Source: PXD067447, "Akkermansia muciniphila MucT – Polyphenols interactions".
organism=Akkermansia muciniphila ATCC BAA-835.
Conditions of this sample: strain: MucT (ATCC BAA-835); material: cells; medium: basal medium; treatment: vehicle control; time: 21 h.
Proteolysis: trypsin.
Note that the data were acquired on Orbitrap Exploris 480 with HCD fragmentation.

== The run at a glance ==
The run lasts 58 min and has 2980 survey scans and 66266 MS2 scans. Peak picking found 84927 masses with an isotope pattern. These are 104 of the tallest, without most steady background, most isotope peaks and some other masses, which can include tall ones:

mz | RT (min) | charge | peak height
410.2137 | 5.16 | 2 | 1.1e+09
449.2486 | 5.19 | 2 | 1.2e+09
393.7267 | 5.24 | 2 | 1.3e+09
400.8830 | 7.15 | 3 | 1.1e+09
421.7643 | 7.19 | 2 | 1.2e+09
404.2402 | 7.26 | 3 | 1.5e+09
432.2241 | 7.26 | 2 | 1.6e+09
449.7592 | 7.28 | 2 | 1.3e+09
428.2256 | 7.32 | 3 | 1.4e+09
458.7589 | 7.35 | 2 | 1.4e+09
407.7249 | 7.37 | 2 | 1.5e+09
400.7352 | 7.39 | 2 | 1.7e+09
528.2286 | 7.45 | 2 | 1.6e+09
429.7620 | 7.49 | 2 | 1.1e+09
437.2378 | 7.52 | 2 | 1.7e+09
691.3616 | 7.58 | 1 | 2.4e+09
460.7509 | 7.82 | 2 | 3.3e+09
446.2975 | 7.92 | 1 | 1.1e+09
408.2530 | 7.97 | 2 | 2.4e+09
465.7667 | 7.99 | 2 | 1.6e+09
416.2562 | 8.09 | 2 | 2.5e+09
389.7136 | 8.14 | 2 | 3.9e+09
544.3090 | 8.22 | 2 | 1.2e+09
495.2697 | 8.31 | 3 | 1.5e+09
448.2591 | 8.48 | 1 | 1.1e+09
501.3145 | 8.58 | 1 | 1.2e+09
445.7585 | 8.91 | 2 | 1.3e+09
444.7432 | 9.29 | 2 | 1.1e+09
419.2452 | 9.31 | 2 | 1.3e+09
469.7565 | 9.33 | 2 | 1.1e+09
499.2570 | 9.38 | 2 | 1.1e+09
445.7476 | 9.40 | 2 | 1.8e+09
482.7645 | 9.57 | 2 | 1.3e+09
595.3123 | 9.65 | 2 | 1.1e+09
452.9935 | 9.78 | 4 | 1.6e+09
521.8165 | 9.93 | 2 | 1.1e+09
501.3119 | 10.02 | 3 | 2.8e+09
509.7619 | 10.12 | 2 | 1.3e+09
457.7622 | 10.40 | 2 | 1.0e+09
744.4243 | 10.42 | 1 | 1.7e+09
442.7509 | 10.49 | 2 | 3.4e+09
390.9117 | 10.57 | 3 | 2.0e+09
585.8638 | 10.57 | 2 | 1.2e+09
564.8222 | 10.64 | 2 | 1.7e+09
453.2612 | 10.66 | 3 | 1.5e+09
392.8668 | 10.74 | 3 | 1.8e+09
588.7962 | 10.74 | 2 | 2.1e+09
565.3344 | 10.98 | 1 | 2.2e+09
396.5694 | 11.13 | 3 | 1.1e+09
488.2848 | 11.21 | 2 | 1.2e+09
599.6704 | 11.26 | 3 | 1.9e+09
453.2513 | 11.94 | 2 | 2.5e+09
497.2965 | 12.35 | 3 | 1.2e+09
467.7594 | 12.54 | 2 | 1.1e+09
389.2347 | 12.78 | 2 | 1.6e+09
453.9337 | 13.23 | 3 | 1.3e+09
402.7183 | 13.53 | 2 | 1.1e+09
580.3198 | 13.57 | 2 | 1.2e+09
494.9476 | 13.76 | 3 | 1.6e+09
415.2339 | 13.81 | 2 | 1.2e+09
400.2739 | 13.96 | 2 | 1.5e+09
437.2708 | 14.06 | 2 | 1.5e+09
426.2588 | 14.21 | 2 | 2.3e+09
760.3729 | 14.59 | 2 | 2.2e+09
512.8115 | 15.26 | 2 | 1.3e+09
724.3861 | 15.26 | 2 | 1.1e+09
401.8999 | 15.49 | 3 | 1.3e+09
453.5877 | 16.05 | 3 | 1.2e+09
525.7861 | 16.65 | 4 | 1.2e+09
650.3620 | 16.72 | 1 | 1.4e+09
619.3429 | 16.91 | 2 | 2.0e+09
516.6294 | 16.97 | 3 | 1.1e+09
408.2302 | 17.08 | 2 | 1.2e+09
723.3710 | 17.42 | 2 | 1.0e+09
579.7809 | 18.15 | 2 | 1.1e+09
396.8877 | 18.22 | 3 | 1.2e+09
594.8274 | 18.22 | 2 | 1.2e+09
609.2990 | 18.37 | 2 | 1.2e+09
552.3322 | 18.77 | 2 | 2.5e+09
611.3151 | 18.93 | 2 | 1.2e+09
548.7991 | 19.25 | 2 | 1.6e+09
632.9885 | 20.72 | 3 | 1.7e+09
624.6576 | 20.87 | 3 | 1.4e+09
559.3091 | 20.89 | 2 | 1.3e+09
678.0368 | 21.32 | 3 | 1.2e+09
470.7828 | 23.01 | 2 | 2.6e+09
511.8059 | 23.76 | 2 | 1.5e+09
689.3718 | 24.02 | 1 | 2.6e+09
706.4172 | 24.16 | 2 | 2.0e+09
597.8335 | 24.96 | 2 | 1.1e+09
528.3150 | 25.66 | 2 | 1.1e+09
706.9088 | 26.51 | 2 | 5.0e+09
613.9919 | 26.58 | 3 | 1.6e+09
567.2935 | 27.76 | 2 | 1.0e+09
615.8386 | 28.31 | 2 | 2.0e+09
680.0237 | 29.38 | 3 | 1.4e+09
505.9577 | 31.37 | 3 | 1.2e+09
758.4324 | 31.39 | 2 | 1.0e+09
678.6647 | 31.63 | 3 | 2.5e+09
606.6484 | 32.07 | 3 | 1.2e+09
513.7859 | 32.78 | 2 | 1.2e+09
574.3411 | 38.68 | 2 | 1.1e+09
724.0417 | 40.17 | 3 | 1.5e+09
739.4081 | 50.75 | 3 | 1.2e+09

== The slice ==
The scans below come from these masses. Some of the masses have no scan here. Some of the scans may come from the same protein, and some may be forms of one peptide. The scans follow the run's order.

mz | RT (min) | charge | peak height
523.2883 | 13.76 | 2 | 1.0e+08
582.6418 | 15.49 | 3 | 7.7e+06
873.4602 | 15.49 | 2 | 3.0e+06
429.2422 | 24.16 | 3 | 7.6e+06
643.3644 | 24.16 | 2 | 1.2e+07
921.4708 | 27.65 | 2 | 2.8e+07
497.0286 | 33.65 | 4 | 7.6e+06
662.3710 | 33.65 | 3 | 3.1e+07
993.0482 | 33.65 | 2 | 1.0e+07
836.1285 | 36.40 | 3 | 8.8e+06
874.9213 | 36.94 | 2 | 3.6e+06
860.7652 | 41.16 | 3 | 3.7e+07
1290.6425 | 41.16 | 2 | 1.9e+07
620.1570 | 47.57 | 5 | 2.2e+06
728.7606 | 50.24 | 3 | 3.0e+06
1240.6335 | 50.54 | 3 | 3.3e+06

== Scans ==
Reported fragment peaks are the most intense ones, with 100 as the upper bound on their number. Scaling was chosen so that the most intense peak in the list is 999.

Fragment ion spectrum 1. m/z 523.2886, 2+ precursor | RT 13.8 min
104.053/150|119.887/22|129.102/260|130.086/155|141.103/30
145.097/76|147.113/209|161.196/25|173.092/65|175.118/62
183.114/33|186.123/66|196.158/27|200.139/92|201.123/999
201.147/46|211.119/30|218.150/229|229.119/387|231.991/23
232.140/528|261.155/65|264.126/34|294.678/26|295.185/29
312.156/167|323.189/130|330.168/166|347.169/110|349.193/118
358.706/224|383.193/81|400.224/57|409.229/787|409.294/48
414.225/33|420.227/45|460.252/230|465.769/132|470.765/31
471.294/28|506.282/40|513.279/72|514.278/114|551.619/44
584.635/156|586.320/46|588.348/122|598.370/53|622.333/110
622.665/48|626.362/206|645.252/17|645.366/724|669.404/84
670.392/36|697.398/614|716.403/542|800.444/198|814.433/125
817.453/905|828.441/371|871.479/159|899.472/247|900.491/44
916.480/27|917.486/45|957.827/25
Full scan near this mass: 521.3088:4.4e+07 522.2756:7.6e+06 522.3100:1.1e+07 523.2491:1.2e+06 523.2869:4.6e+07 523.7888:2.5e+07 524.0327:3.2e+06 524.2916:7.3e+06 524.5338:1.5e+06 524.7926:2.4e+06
Interpreted peaks:
  175.118 y1
  232.140 y2
  347.169 y3
  460.252 y4
  588.348 y5
  294.678 y5++
  645.366 y6
  323.189 y6++
  716.403 y7
  358.706 y7++
  817.453 y8
  409.229 y8++
  465.769 y9++
  229.119 b2
  330.168 b3
  586.320 b6
  814.433 b8
  400.224 y8-H2O++
  312.156 b3-H2O
  383.193 b4-H2O
  201.123 a2
  514.278 parent-H2O++
  145.097 int TA-CO
  173.092 int TA
  186.123 int GK
Putative IDs:
1) DITAGKLDGR: firm, 99%
Likely co-fragmented peptide: ARDVALAMAK (2+), giving y1 147.113, y2 218.150, y3 349.193, y4 420.227, b5 513.279, b6 626.362, b7 697.398, b8 828.441, b9 899.472

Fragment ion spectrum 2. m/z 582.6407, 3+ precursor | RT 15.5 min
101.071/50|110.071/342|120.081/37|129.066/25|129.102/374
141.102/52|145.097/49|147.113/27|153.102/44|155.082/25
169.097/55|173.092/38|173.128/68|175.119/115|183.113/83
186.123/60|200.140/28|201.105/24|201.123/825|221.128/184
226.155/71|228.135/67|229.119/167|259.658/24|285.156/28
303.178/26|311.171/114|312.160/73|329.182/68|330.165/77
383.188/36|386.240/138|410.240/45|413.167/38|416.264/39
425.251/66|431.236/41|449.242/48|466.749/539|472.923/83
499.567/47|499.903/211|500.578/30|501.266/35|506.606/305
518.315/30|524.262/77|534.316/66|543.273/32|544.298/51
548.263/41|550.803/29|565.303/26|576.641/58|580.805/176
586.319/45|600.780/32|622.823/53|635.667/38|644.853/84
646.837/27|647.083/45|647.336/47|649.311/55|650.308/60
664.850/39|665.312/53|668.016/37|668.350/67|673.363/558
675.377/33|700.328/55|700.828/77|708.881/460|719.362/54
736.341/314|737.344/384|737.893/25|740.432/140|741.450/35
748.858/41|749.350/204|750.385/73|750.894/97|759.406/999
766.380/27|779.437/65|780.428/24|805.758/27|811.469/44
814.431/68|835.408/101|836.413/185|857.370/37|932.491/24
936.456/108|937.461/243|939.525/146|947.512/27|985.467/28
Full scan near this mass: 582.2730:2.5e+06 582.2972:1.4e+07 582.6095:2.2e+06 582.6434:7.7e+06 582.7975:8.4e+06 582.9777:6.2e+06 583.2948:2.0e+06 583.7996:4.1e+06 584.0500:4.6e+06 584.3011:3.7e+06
Relative to scan 1, the neutral mass is about 700.34 Da heavier. The peaks in common include scan 1's b2, b3, b6, b8 and y1. Moved by the same mass, divided by the ion's charge: scan 1's y2 to 932.491 (y8 here), y5++ to 644.853 (y11++ here), y6++ to 673.363 (y12++ here), y7++ to 708.881 (y13++ here), y8++ to 759.406 (y14++ here).
Interpreted peaks:
  175.119 y1
  303.178 y2
  416.264 y3
  719.362 y6
  932.491 y8
  466.749 y8++
  524.262 y9++
  580.805 y10++
  644.853 y11++
  673.363 y12++
  708.881 y13++
  472.923 y13+++
  759.406 y14++
  506.606 y14+++
  544.298 y15+++
  229.119 b2
  330.165 b3
  586.319 b6
  814.431 b8
  664.850 y12-NH3++
  750.894 y14-NH3++
  201.123 a2
  576.641 parent-H2O+++
  145.097 int TA-CO
  155.082 int TA-H2O
  173.092 int TA
  186.123 int GK
  101.071 imm Q
Putative IDs:
1) DITAGKLDGRSSEIQR: good, 90%
Likely co-fragmented peptide: GAVTVSTNMAGR (2+), giving b2 129.066, b3 228.135, b4 329.182, y5 548.263, y6 649.311, y7 736.341, y8 835.408, y9 936.456

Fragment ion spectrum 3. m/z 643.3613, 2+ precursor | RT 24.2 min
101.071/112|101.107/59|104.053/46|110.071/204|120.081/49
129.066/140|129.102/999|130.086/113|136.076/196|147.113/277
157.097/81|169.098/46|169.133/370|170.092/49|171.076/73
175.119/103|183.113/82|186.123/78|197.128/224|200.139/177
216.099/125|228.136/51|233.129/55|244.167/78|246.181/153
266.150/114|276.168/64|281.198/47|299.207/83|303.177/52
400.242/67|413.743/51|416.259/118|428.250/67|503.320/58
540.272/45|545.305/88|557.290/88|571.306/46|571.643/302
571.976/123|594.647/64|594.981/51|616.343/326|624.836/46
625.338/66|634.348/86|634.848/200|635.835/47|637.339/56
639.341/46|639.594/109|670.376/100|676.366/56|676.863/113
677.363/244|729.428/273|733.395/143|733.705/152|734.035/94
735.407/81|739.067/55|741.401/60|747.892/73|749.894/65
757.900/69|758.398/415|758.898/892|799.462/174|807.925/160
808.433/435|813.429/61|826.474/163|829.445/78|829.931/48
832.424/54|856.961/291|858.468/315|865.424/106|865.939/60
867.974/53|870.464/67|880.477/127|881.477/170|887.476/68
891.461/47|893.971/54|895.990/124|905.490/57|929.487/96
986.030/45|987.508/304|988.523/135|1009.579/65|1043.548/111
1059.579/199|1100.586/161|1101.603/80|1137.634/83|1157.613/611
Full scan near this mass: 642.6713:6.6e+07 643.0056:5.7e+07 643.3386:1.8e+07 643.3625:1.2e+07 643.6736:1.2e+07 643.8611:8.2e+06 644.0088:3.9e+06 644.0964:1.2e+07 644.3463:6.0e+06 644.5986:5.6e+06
Interpreted peaks:
  175.119 y1
  303.177 y2
  416.259 y3
  545.305 y4
  616.343 y5
  729.428 y6
  858.468 y7
  987.508 y8
  1100.586 y9
  1157.613 y10
  186.123 b2
  299.207 b3
  428.250 b4
  557.290 b5
  670.376 b6
  741.401 b7
  870.464 b8
  169.098 b2-NH3
  281.198 b3-H2O
  540.272 b5-NH3
  101.107 a1
  634.348 parent-H2O++
  634.848 parent-NH3++
  101.071 imm Q
Putative IDs:
1) KGLEEIAELQR: firm, 99%

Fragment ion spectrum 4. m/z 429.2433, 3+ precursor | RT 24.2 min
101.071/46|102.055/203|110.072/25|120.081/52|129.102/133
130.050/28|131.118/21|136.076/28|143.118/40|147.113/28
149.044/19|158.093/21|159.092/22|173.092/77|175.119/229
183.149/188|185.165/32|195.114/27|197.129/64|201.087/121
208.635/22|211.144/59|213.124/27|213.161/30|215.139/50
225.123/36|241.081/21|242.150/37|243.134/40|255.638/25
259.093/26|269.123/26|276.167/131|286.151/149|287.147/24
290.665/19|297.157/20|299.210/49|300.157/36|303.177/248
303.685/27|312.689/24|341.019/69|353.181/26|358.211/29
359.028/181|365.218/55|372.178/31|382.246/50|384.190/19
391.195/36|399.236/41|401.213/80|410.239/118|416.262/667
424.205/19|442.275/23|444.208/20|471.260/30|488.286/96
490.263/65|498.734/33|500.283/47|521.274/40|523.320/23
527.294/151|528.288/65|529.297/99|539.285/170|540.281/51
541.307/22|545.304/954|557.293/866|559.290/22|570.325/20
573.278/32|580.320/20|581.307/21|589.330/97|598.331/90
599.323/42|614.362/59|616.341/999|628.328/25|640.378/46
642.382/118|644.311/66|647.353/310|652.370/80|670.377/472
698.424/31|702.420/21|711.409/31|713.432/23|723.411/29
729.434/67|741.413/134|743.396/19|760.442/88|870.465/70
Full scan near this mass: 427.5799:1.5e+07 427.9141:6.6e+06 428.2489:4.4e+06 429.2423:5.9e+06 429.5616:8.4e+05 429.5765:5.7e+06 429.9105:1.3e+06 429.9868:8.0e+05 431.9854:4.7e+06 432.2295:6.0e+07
Same neutral mass as scan 3, at another charge and at about the same time. Recurring here: scan 3's b6, b7, b8, y1, y2, y3, y4 and y5.
Interpreted peaks:
  175.119 y1
  303.177 y2
  416.262 y3
  208.635 y3++
  545.304 y4
  616.341 y5
  365.218 y6++
  299.210 b3
  557.293 b5
  670.377 b6
  741.413 b7
  870.465 b8
  158.093 y1-NH3
  286.151 y2-NH3
  399.236 y3-NH3
  527.294 y4-H2O
  598.331 y5-H2O
  711.409 y6-H2O
  410.239 b4-H2O
  539.285 b5-H2O
  652.370 b6-H2O
  723.411 b7-H2O
  529.297 a5
  642.382 a6
  173.092 int AE-CO
  201.087 int AE
  215.139 int LE-CO
  225.123 int LE-H2O
  241.081 int EE-H2O
  242.150 int LQ
  243.134 int LE
  259.093 int EE
  300.157 int GLE
  372.178 int LEE
  101.071 imm Q
  102.055 imm E
Putative IDs:
1) KGLEEIAELQR: firm, 99%
Likely co-fragmented peptide: KVPYPLVVDTR (3+), giving y2 276.167, y3 391.195, b4 488.286, y4 490.263, y5 589.330, b6 698.424, y6 702.420

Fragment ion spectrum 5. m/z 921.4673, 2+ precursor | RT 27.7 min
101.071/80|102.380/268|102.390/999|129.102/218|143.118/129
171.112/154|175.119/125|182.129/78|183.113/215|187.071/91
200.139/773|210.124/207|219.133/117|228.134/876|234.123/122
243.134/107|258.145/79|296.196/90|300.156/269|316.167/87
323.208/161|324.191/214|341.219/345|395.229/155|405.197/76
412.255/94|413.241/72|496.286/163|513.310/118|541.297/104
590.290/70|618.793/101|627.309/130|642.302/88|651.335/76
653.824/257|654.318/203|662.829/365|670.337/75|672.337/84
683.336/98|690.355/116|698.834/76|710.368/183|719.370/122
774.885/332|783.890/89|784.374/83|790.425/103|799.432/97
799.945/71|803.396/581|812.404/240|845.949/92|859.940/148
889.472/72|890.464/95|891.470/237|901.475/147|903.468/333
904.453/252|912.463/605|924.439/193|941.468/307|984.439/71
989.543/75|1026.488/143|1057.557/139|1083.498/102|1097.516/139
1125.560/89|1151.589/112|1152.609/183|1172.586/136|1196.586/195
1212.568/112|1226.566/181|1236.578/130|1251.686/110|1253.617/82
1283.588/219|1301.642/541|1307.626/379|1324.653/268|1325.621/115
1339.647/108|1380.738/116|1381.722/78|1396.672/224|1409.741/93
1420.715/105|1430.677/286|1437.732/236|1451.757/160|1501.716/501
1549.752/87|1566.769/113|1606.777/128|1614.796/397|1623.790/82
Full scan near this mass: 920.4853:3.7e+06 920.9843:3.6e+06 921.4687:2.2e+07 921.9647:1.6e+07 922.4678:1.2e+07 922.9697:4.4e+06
Interpreted peaks:
  219.133 y2
  405.197 y4
  901.475 y10
  1057.557 y11
  1172.586 y12
  1301.642 y13
  1430.677 y14
  1501.716 y15
  1614.796 y16
  228.134 b2
  341.219 b3
  412.255 b4
  541.297 b5
  670.337 b6
  941.468 b8
  1125.560 b10
  1196.586 b11
  1253.617 b12
  627.309 b12++
  1324.653 b13
  662.829 b13++
  1437.732 b14
  719.370 b14++
  1566.769 b15
  783.890 b15++
  1623.790 b16
  812.404 b16++
  258.145 y3-H2O
  210.124 b2-H2O
  323.208 b3-H2O
  324.191 b3-NH3
  395.229 b4-NH3
  924.439 b8-NH3
  590.290 b11-NH3++
  1236.578 b12-NH3
  618.793 b12-NH3++
  1307.626 b13-NH3
  653.824 b13-H2O++
  654.318 b13-NH3++
  1420.715 b14-NH3
  710.368 b14-H2O++
  1549.752 b15-NH3
  774.885 b15-H2O++
  1606.777 b16-NH3
  803.396 b16-H2O++
  859.940 b17-H2O++
  101.071 a1
  200.139 a2
  1409.741 a14
  912.463 parent-H2O++
  143.118 int GL-CO
  171.112 int GL
  187.071 int EG
  243.134 int LE
  300.156 int LEG
  413.241 int VIAE
Putative IDs:
1) QVIAEEDRPSAGALEGLS: firm, 99%

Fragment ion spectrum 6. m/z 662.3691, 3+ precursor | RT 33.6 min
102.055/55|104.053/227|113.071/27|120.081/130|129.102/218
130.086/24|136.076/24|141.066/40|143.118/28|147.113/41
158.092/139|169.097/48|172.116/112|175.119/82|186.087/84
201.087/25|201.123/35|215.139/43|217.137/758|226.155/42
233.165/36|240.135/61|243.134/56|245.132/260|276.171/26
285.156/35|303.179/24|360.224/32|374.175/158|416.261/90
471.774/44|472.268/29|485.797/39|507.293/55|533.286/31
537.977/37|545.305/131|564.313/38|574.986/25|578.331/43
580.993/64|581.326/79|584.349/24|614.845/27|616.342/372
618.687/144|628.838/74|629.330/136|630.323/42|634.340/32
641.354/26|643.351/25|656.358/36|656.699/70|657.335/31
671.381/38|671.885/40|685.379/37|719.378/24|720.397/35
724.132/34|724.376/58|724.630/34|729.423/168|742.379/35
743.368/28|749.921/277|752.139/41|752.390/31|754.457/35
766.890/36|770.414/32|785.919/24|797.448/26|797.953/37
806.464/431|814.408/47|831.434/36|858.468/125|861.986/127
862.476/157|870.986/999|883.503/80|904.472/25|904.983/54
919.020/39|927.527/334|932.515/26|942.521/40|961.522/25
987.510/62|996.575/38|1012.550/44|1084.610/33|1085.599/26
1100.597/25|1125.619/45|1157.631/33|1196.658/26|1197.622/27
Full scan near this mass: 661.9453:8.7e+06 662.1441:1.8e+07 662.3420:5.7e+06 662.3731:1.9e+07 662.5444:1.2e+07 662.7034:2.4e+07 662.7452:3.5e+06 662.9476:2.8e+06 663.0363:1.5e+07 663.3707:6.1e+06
Compared with scan 4, the neutral mass is about 699.38 Da heavier. Recurring here: scan 4's y1, y2, y3, y4 and y5.
Interpreted peaks:
  175.119 y1
  303.179 y2
  416.261 y3
  545.305 y4
  616.342 y5
  729.423 y6
  858.468 y7
  987.510 y8
  1100.597 y9
  749.921 y13++
  806.464 y14++
  537.977 y14+++
  870.986 y15++
  580.993 y15+++
  927.527 y16++
  618.687 y16+++
  245.132 b2
  374.175 b3
  564.313 b10++
  628.838 b11++
  685.379 b12++
  158.092 y1-NH3
  797.953 y14-NH3++
  861.986 y15-H2O++
  862.476 y15-NH3++
  919.020 y16-NH3++
  217.137 a2
  656.358 parent-H2O+++
  201.087 int AE
  215.139 int LE-CO
  243.134 int LE
  102.055 imm E
  104.053 imm M
  581.326 y15+++ M+1
  656.699 parent-H2O+++ M+1
Putative IDs:
1) MLELGRKGLEEIAELQR: firm, 99%

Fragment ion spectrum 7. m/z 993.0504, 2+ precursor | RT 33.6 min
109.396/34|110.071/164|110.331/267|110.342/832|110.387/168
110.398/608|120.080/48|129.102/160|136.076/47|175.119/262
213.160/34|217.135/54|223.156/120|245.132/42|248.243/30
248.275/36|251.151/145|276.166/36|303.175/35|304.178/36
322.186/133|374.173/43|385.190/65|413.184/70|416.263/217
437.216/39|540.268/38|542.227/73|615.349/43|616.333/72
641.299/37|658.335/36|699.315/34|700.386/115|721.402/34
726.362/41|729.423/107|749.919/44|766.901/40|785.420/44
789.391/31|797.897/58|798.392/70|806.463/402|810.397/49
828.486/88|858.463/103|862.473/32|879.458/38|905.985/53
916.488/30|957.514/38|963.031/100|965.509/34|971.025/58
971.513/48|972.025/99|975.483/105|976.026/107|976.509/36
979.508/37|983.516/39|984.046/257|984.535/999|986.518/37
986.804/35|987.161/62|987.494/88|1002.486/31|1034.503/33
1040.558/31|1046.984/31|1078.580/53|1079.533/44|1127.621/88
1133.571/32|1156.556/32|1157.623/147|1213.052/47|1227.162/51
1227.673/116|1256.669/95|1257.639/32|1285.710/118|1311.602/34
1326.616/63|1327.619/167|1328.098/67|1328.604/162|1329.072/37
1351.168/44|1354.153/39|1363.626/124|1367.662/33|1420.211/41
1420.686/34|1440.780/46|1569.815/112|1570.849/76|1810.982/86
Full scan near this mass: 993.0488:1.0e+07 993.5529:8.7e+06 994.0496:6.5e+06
Same neutral mass as scan 6, in a different charge state and at about the same time. The peaks in common include that scan's y2, y3, y5, y6, y7, y8, y13++ and y14++.
Interpreted peaks:
  175.119 y1
  303.175 y2
  416.263 y3
  616.333 y5
  729.423 y6
  858.463 y7
  987.494 y8
  1157.623 y10
  1285.710 y11
  721.402 y12++
  749.919 y13++
  806.463 y14++
  245.132 b2
  374.173 b3
  700.386 b6
  828.486 b7
  1127.621 b10
  1256.669 b11
  1440.780 b13
  1569.815 b14
  785.420 b14++
  1810.982 b16
  905.985 b16++
  862.473 y15-NH3++
  217.135 a2
  984.046 parent-H2O++
  984.535 parent-NH3++
Putative IDs:
1) MLELGRKGLEEIAELQR: firm, 99%

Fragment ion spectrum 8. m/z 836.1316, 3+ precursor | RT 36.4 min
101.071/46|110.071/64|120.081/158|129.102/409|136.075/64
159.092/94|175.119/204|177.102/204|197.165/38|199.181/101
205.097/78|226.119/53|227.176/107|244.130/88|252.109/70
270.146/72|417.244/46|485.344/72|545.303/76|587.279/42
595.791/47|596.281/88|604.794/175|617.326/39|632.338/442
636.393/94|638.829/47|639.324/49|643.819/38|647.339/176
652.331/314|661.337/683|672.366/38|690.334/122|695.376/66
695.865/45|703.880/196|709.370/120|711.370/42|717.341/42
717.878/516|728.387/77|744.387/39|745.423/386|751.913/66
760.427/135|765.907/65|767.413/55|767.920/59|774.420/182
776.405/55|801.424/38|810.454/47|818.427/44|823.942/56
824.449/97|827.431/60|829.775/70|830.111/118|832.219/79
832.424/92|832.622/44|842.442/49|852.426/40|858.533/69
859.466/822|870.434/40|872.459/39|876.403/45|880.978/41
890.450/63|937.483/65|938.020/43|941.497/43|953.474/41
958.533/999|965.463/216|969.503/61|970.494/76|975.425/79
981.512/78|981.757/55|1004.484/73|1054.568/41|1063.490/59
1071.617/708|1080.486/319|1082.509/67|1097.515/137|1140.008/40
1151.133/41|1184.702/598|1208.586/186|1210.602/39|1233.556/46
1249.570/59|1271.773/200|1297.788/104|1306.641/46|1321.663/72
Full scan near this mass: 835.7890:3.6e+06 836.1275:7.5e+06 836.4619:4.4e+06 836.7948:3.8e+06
Interpreted peaks: -
Putative IDs: not identified

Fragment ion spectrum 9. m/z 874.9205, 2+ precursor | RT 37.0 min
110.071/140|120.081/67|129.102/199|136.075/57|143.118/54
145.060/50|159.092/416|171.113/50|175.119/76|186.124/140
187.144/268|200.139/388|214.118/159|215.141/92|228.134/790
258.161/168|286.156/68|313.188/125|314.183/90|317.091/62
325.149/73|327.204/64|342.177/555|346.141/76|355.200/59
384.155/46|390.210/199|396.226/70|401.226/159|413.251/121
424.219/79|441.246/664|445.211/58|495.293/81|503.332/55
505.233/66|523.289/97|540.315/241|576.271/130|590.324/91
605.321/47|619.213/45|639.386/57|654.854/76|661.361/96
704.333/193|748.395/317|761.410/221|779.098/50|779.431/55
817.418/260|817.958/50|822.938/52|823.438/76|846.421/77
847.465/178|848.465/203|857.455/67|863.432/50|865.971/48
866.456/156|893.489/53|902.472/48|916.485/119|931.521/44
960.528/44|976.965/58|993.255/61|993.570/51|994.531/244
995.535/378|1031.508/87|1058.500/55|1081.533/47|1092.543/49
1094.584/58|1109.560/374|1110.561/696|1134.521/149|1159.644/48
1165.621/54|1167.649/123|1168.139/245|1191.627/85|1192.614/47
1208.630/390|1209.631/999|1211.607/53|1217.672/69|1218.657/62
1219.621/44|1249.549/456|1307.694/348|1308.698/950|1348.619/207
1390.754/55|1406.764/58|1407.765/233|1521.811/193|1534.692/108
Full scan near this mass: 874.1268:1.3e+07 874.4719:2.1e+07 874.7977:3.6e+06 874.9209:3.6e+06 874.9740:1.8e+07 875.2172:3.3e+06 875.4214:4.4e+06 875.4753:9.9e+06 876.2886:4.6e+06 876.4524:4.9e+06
Interpreted peaks:
  175.119 y1
  390.210 y4
  505.233 y5
  576.271 y6
  704.333 y7
  817.418 y8
  916.485 y9
  1031.508 y10
  1134.521 y11
  1249.549 y12
  1348.619 y13
  1534.692 y14
  215.141 b2
  187.144 a2
  159.092 imm W
Putative IDs:
1) TIWVDCDVLQADGGTR: firm, 99%
Likely co-fragmented peptide: NLNVVVDFVSASAREK (2+), giving b2 228.134, b3 342.177, b4 441.246, b5 540.315, y5 590.324, b6 639.386, y6 661.361, y7 748.395, y8 847.465, y9 994.531, y10 1109.560, y11 1208.630, y12 1307.694, y13 1406.764

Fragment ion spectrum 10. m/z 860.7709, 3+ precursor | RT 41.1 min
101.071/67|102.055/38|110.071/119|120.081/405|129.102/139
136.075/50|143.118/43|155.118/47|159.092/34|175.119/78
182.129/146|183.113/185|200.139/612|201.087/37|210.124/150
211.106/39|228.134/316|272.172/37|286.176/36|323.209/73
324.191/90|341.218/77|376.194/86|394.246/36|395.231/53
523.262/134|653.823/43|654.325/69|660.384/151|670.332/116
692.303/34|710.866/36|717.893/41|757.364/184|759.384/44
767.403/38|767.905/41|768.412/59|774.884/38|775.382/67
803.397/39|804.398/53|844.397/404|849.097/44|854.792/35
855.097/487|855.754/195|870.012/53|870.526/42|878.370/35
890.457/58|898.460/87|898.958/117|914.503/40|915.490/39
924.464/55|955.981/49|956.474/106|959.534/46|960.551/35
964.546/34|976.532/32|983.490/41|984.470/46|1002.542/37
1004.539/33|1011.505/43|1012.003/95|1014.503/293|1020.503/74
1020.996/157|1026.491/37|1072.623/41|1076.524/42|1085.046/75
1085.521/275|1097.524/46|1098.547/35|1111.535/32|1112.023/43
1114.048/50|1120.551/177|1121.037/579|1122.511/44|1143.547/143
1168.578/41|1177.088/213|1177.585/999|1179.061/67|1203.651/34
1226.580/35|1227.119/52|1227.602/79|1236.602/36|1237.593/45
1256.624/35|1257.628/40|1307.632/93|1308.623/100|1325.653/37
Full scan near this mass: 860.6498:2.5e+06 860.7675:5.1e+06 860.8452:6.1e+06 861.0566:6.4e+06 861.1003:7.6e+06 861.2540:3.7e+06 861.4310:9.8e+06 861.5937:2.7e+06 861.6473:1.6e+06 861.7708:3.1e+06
Relative to scan 5, the neutral mass is about 738.37 Da heavier. Recurring here: scan 5's b2, b3 and b6. Shifted by that mass: scan 5's y4 to 1143.547 (y11 here).
Interpreted peaks:
  175.119 y1
  376.194 y4
  523.262 y5
  757.364 y7
  844.397 y8
  1014.503 y10
  1143.547 y11
  1256.624 y12
  898.460 y18++
  1020.503 y20++
  1120.551 y22++
  1177.088 y23++
  228.134 b2
  341.218 b3
  670.332 b6
  955.981 b19++
  1011.505 y20-H2O++
  1111.535 y22-H2O++
  1112.023 y22-NH3++
  1168.578 y23-NH3++
  210.124 b2-H2O
  211.106 b2-NH3
  323.209 b3-H2O
  324.191 b3-NH3
  394.246 b4-H2O
  395.231 b4-NH3
  1236.602 b12-NH3
  1307.632 b13-NH3
  653.823 b13-H2O++
  654.325 b13-NH3++
  710.866 b14-NH3++
  774.884 b15-H2O++
  775.382 b15-NH3++
  803.397 b16-H2O++
  1020.996 b20-NH3++
  101.071 a1
  200.139 a2
  855.097 parent-NH3+++
  201.087 int AE
  102.055 imm E
  120.081 imm F
  898.958 y18++ M+1
  956.474 b19++ M+1
  1012.003 y20-H2O++ M+1
  1257.628 y12 M+1
Putative IDs:
1) QVIAEEDRPSAGALEGLSSFFGSGR: good, 90%

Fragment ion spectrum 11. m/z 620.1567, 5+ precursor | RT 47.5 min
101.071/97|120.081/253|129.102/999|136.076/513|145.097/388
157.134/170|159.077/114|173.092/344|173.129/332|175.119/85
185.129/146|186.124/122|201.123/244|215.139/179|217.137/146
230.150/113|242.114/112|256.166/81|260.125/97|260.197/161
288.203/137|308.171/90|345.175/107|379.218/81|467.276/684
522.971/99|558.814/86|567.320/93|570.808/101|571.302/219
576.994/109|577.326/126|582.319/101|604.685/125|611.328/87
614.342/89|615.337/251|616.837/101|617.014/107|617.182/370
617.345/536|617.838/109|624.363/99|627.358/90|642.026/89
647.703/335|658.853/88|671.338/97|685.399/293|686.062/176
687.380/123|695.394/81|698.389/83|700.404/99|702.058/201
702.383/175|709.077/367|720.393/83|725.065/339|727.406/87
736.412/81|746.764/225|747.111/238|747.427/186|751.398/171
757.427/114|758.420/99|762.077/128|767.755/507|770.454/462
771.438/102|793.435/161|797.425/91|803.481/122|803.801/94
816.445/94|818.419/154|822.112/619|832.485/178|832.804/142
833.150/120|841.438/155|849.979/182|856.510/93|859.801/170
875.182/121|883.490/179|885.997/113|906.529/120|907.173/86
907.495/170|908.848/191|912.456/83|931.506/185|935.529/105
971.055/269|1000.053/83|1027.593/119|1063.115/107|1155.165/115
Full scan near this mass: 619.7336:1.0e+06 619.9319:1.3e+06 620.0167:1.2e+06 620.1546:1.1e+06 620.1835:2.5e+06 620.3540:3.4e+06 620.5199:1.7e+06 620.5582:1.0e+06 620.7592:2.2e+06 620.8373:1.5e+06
Interpreted peaks:
  175.119 y1
  818.419 y7
  931.506 y8
  558.814 y10++
  658.853 y12++
  885.997 y16++
  935.529 y17++
  971.055 y18++
  647.703 y18+++
  1027.593 y19++
  685.399 y19+++
  1063.115 y20++
  709.077 y20+++
  746.764 y21+++
  1155.165 y22++
  770.454 y22+++
  803.481 y23+++
  832.485 y24+++
  875.182 y26+++
  908.848 y27+++
  173.092 b2
  260.125 b3
  242.114 b3-H2O
  671.338 b8-H2O
  841.438 b10-H2O
  145.097 a2
  256.166 int ALA
Putative IDs:
1) TASITGASVALAIAVNKLVAEGKLAESPMKR: firm, 99%

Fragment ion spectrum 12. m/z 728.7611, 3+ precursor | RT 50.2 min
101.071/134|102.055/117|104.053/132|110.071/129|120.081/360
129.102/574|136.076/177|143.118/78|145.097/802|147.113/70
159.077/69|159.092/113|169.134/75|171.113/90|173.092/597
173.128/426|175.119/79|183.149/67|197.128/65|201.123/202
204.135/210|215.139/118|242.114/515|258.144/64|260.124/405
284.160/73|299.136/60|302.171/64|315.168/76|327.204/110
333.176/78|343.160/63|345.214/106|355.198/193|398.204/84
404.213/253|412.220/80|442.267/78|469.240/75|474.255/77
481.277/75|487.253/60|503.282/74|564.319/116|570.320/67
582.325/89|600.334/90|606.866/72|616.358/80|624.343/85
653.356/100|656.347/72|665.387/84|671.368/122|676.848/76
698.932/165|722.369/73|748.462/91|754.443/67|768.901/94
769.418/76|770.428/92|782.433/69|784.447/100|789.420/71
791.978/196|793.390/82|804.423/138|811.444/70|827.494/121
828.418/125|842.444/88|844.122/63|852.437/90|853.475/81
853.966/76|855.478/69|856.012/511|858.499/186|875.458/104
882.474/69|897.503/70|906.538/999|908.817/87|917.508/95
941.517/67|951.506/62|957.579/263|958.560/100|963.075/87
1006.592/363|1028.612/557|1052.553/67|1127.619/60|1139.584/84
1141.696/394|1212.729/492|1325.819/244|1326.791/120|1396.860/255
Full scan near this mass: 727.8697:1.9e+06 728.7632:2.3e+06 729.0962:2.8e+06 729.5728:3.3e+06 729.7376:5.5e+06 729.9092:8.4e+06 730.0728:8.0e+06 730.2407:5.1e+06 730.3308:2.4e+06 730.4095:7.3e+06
Relative to scan 11, the neutral mass is about 912.49 Da lighter. Shared peaks include scan 11's b2 and b3. Shifted by that mass, divided by the ion's charge: that scan's y20++ to 606.866 (y12++ here), y22++ to 698.932 (y14++ here).
Interpreted peaks:
  147.113 y1
  204.135 y2
  333.176 y3
  404.213 y4
  503.282 y5
  616.358 y6
  858.499 y8
  957.579 y9
  1028.612 y10
  1141.696 y11
  1212.729 y12
  606.866 y12++
  1325.819 y13
  1396.860 y14
  698.932 y14++
  748.462 y15++
  791.978 y16++
  827.494 y17++
  856.012 y18++
  906.538 y19++
  963.075 y20++
  1006.592 y21++
  173.092 b2
  260.124 b3
  474.255 b5
  129.102 y1-H2O
  315.168 y3-H2O
  242.114 b3-H2O
  355.198 b4-H2O
  145.097 a2
  143.118 int VA-CO
  159.077 int AS
  171.113 int VA
  173.128 int SI-CO
  197.128 int IT-H2O
  201.123 int SI
  215.139 int IT
  258.144 int ASV
  284.160 int SIT-H2O
  302.171 int SIT
  102.055 imm E
Putative IDs:
1) TASITGASVALAIAVNKLVAEGK: firm, 99%

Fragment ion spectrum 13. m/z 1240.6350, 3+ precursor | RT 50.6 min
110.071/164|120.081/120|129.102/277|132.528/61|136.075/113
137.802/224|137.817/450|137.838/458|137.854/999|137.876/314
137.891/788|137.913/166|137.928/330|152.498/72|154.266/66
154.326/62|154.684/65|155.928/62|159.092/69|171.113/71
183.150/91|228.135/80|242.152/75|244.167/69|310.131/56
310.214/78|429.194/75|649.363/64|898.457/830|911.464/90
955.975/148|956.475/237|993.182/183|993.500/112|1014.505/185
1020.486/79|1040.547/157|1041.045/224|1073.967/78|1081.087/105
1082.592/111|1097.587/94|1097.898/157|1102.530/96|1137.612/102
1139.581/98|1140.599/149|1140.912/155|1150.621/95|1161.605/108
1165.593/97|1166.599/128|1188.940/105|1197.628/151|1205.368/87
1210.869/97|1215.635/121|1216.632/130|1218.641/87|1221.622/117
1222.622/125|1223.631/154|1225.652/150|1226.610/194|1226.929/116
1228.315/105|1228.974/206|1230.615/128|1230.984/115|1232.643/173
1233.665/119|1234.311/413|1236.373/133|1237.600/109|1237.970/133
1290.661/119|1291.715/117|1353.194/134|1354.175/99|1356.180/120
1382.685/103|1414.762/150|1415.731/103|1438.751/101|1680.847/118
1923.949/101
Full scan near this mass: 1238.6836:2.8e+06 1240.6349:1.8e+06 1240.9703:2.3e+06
Interpreted peaks:
  1014.505 y10
  898.457 y18++
  955.975 y19++
  1020.486 y20++
  1226.610 y24++
  1290.661 y25++
  171.113 b2
  429.194 b4
  1923.949 b17
  1040.547 b18++
  1353.194 b25++
  1223.631 b23-NH3++
  1234.311 parent-H2O+++
  242.152 int GAL
  120.081 imm F
  956.475 y19++ M+1
  1041.045 b18++ M+1
Putative IDs:
1) GLEEIAELQRQVIAEEDRPSAGALEGLSSFFGSGR as its M+1 isotope: good, 90%

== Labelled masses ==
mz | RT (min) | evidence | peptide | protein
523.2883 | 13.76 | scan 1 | DITAGKLDGR | rph
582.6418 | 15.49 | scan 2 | DITAGKLDGRSSEIQR | rph
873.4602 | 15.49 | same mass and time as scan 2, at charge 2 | DITAGKLDGRSSEIQR | rph
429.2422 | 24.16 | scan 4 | KGLEEIAELQR | rph
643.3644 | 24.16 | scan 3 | KGLEEIAELQR | rph
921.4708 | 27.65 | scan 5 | QVIAEEDRPSAGALEGLS | rph
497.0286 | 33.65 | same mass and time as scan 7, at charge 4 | MLELGRKGLEEIAELQR | rph
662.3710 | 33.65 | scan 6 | MLELGRKGLEEIAELQR | rph
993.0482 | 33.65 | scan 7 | MLELGRKGLEEIAELQR | rph
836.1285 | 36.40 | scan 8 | unknown | -
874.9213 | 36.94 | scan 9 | TIWVDCDVLQADGGTR | rph
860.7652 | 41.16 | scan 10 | QVIAEEDRPSAGALEGLSSFFGSGR | rph
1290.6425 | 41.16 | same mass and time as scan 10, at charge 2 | QVIAEEDRPSAGALEGLSSFFGSGR | rph
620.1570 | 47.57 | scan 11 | TASITGASVALAIAVNKLVAEGKLAESPMKR | rph
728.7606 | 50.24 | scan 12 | TASITGASVALAIAVNKLVAEGK | rph
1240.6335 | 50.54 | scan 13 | GLEEIAELQRQVIAEEDRPSAGALEGLSSFFGSGR as its M+1 isotope | rph

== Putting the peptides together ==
- Scans 1, 2, 3, 4, 5, 6, 7, 9, 10, 11, 12 and 13: 10 peptides of Ribonuclease PH (rph, B2UNC2). These scans cover residues 89-104, 123-169 and 229-270 of its 270 residues.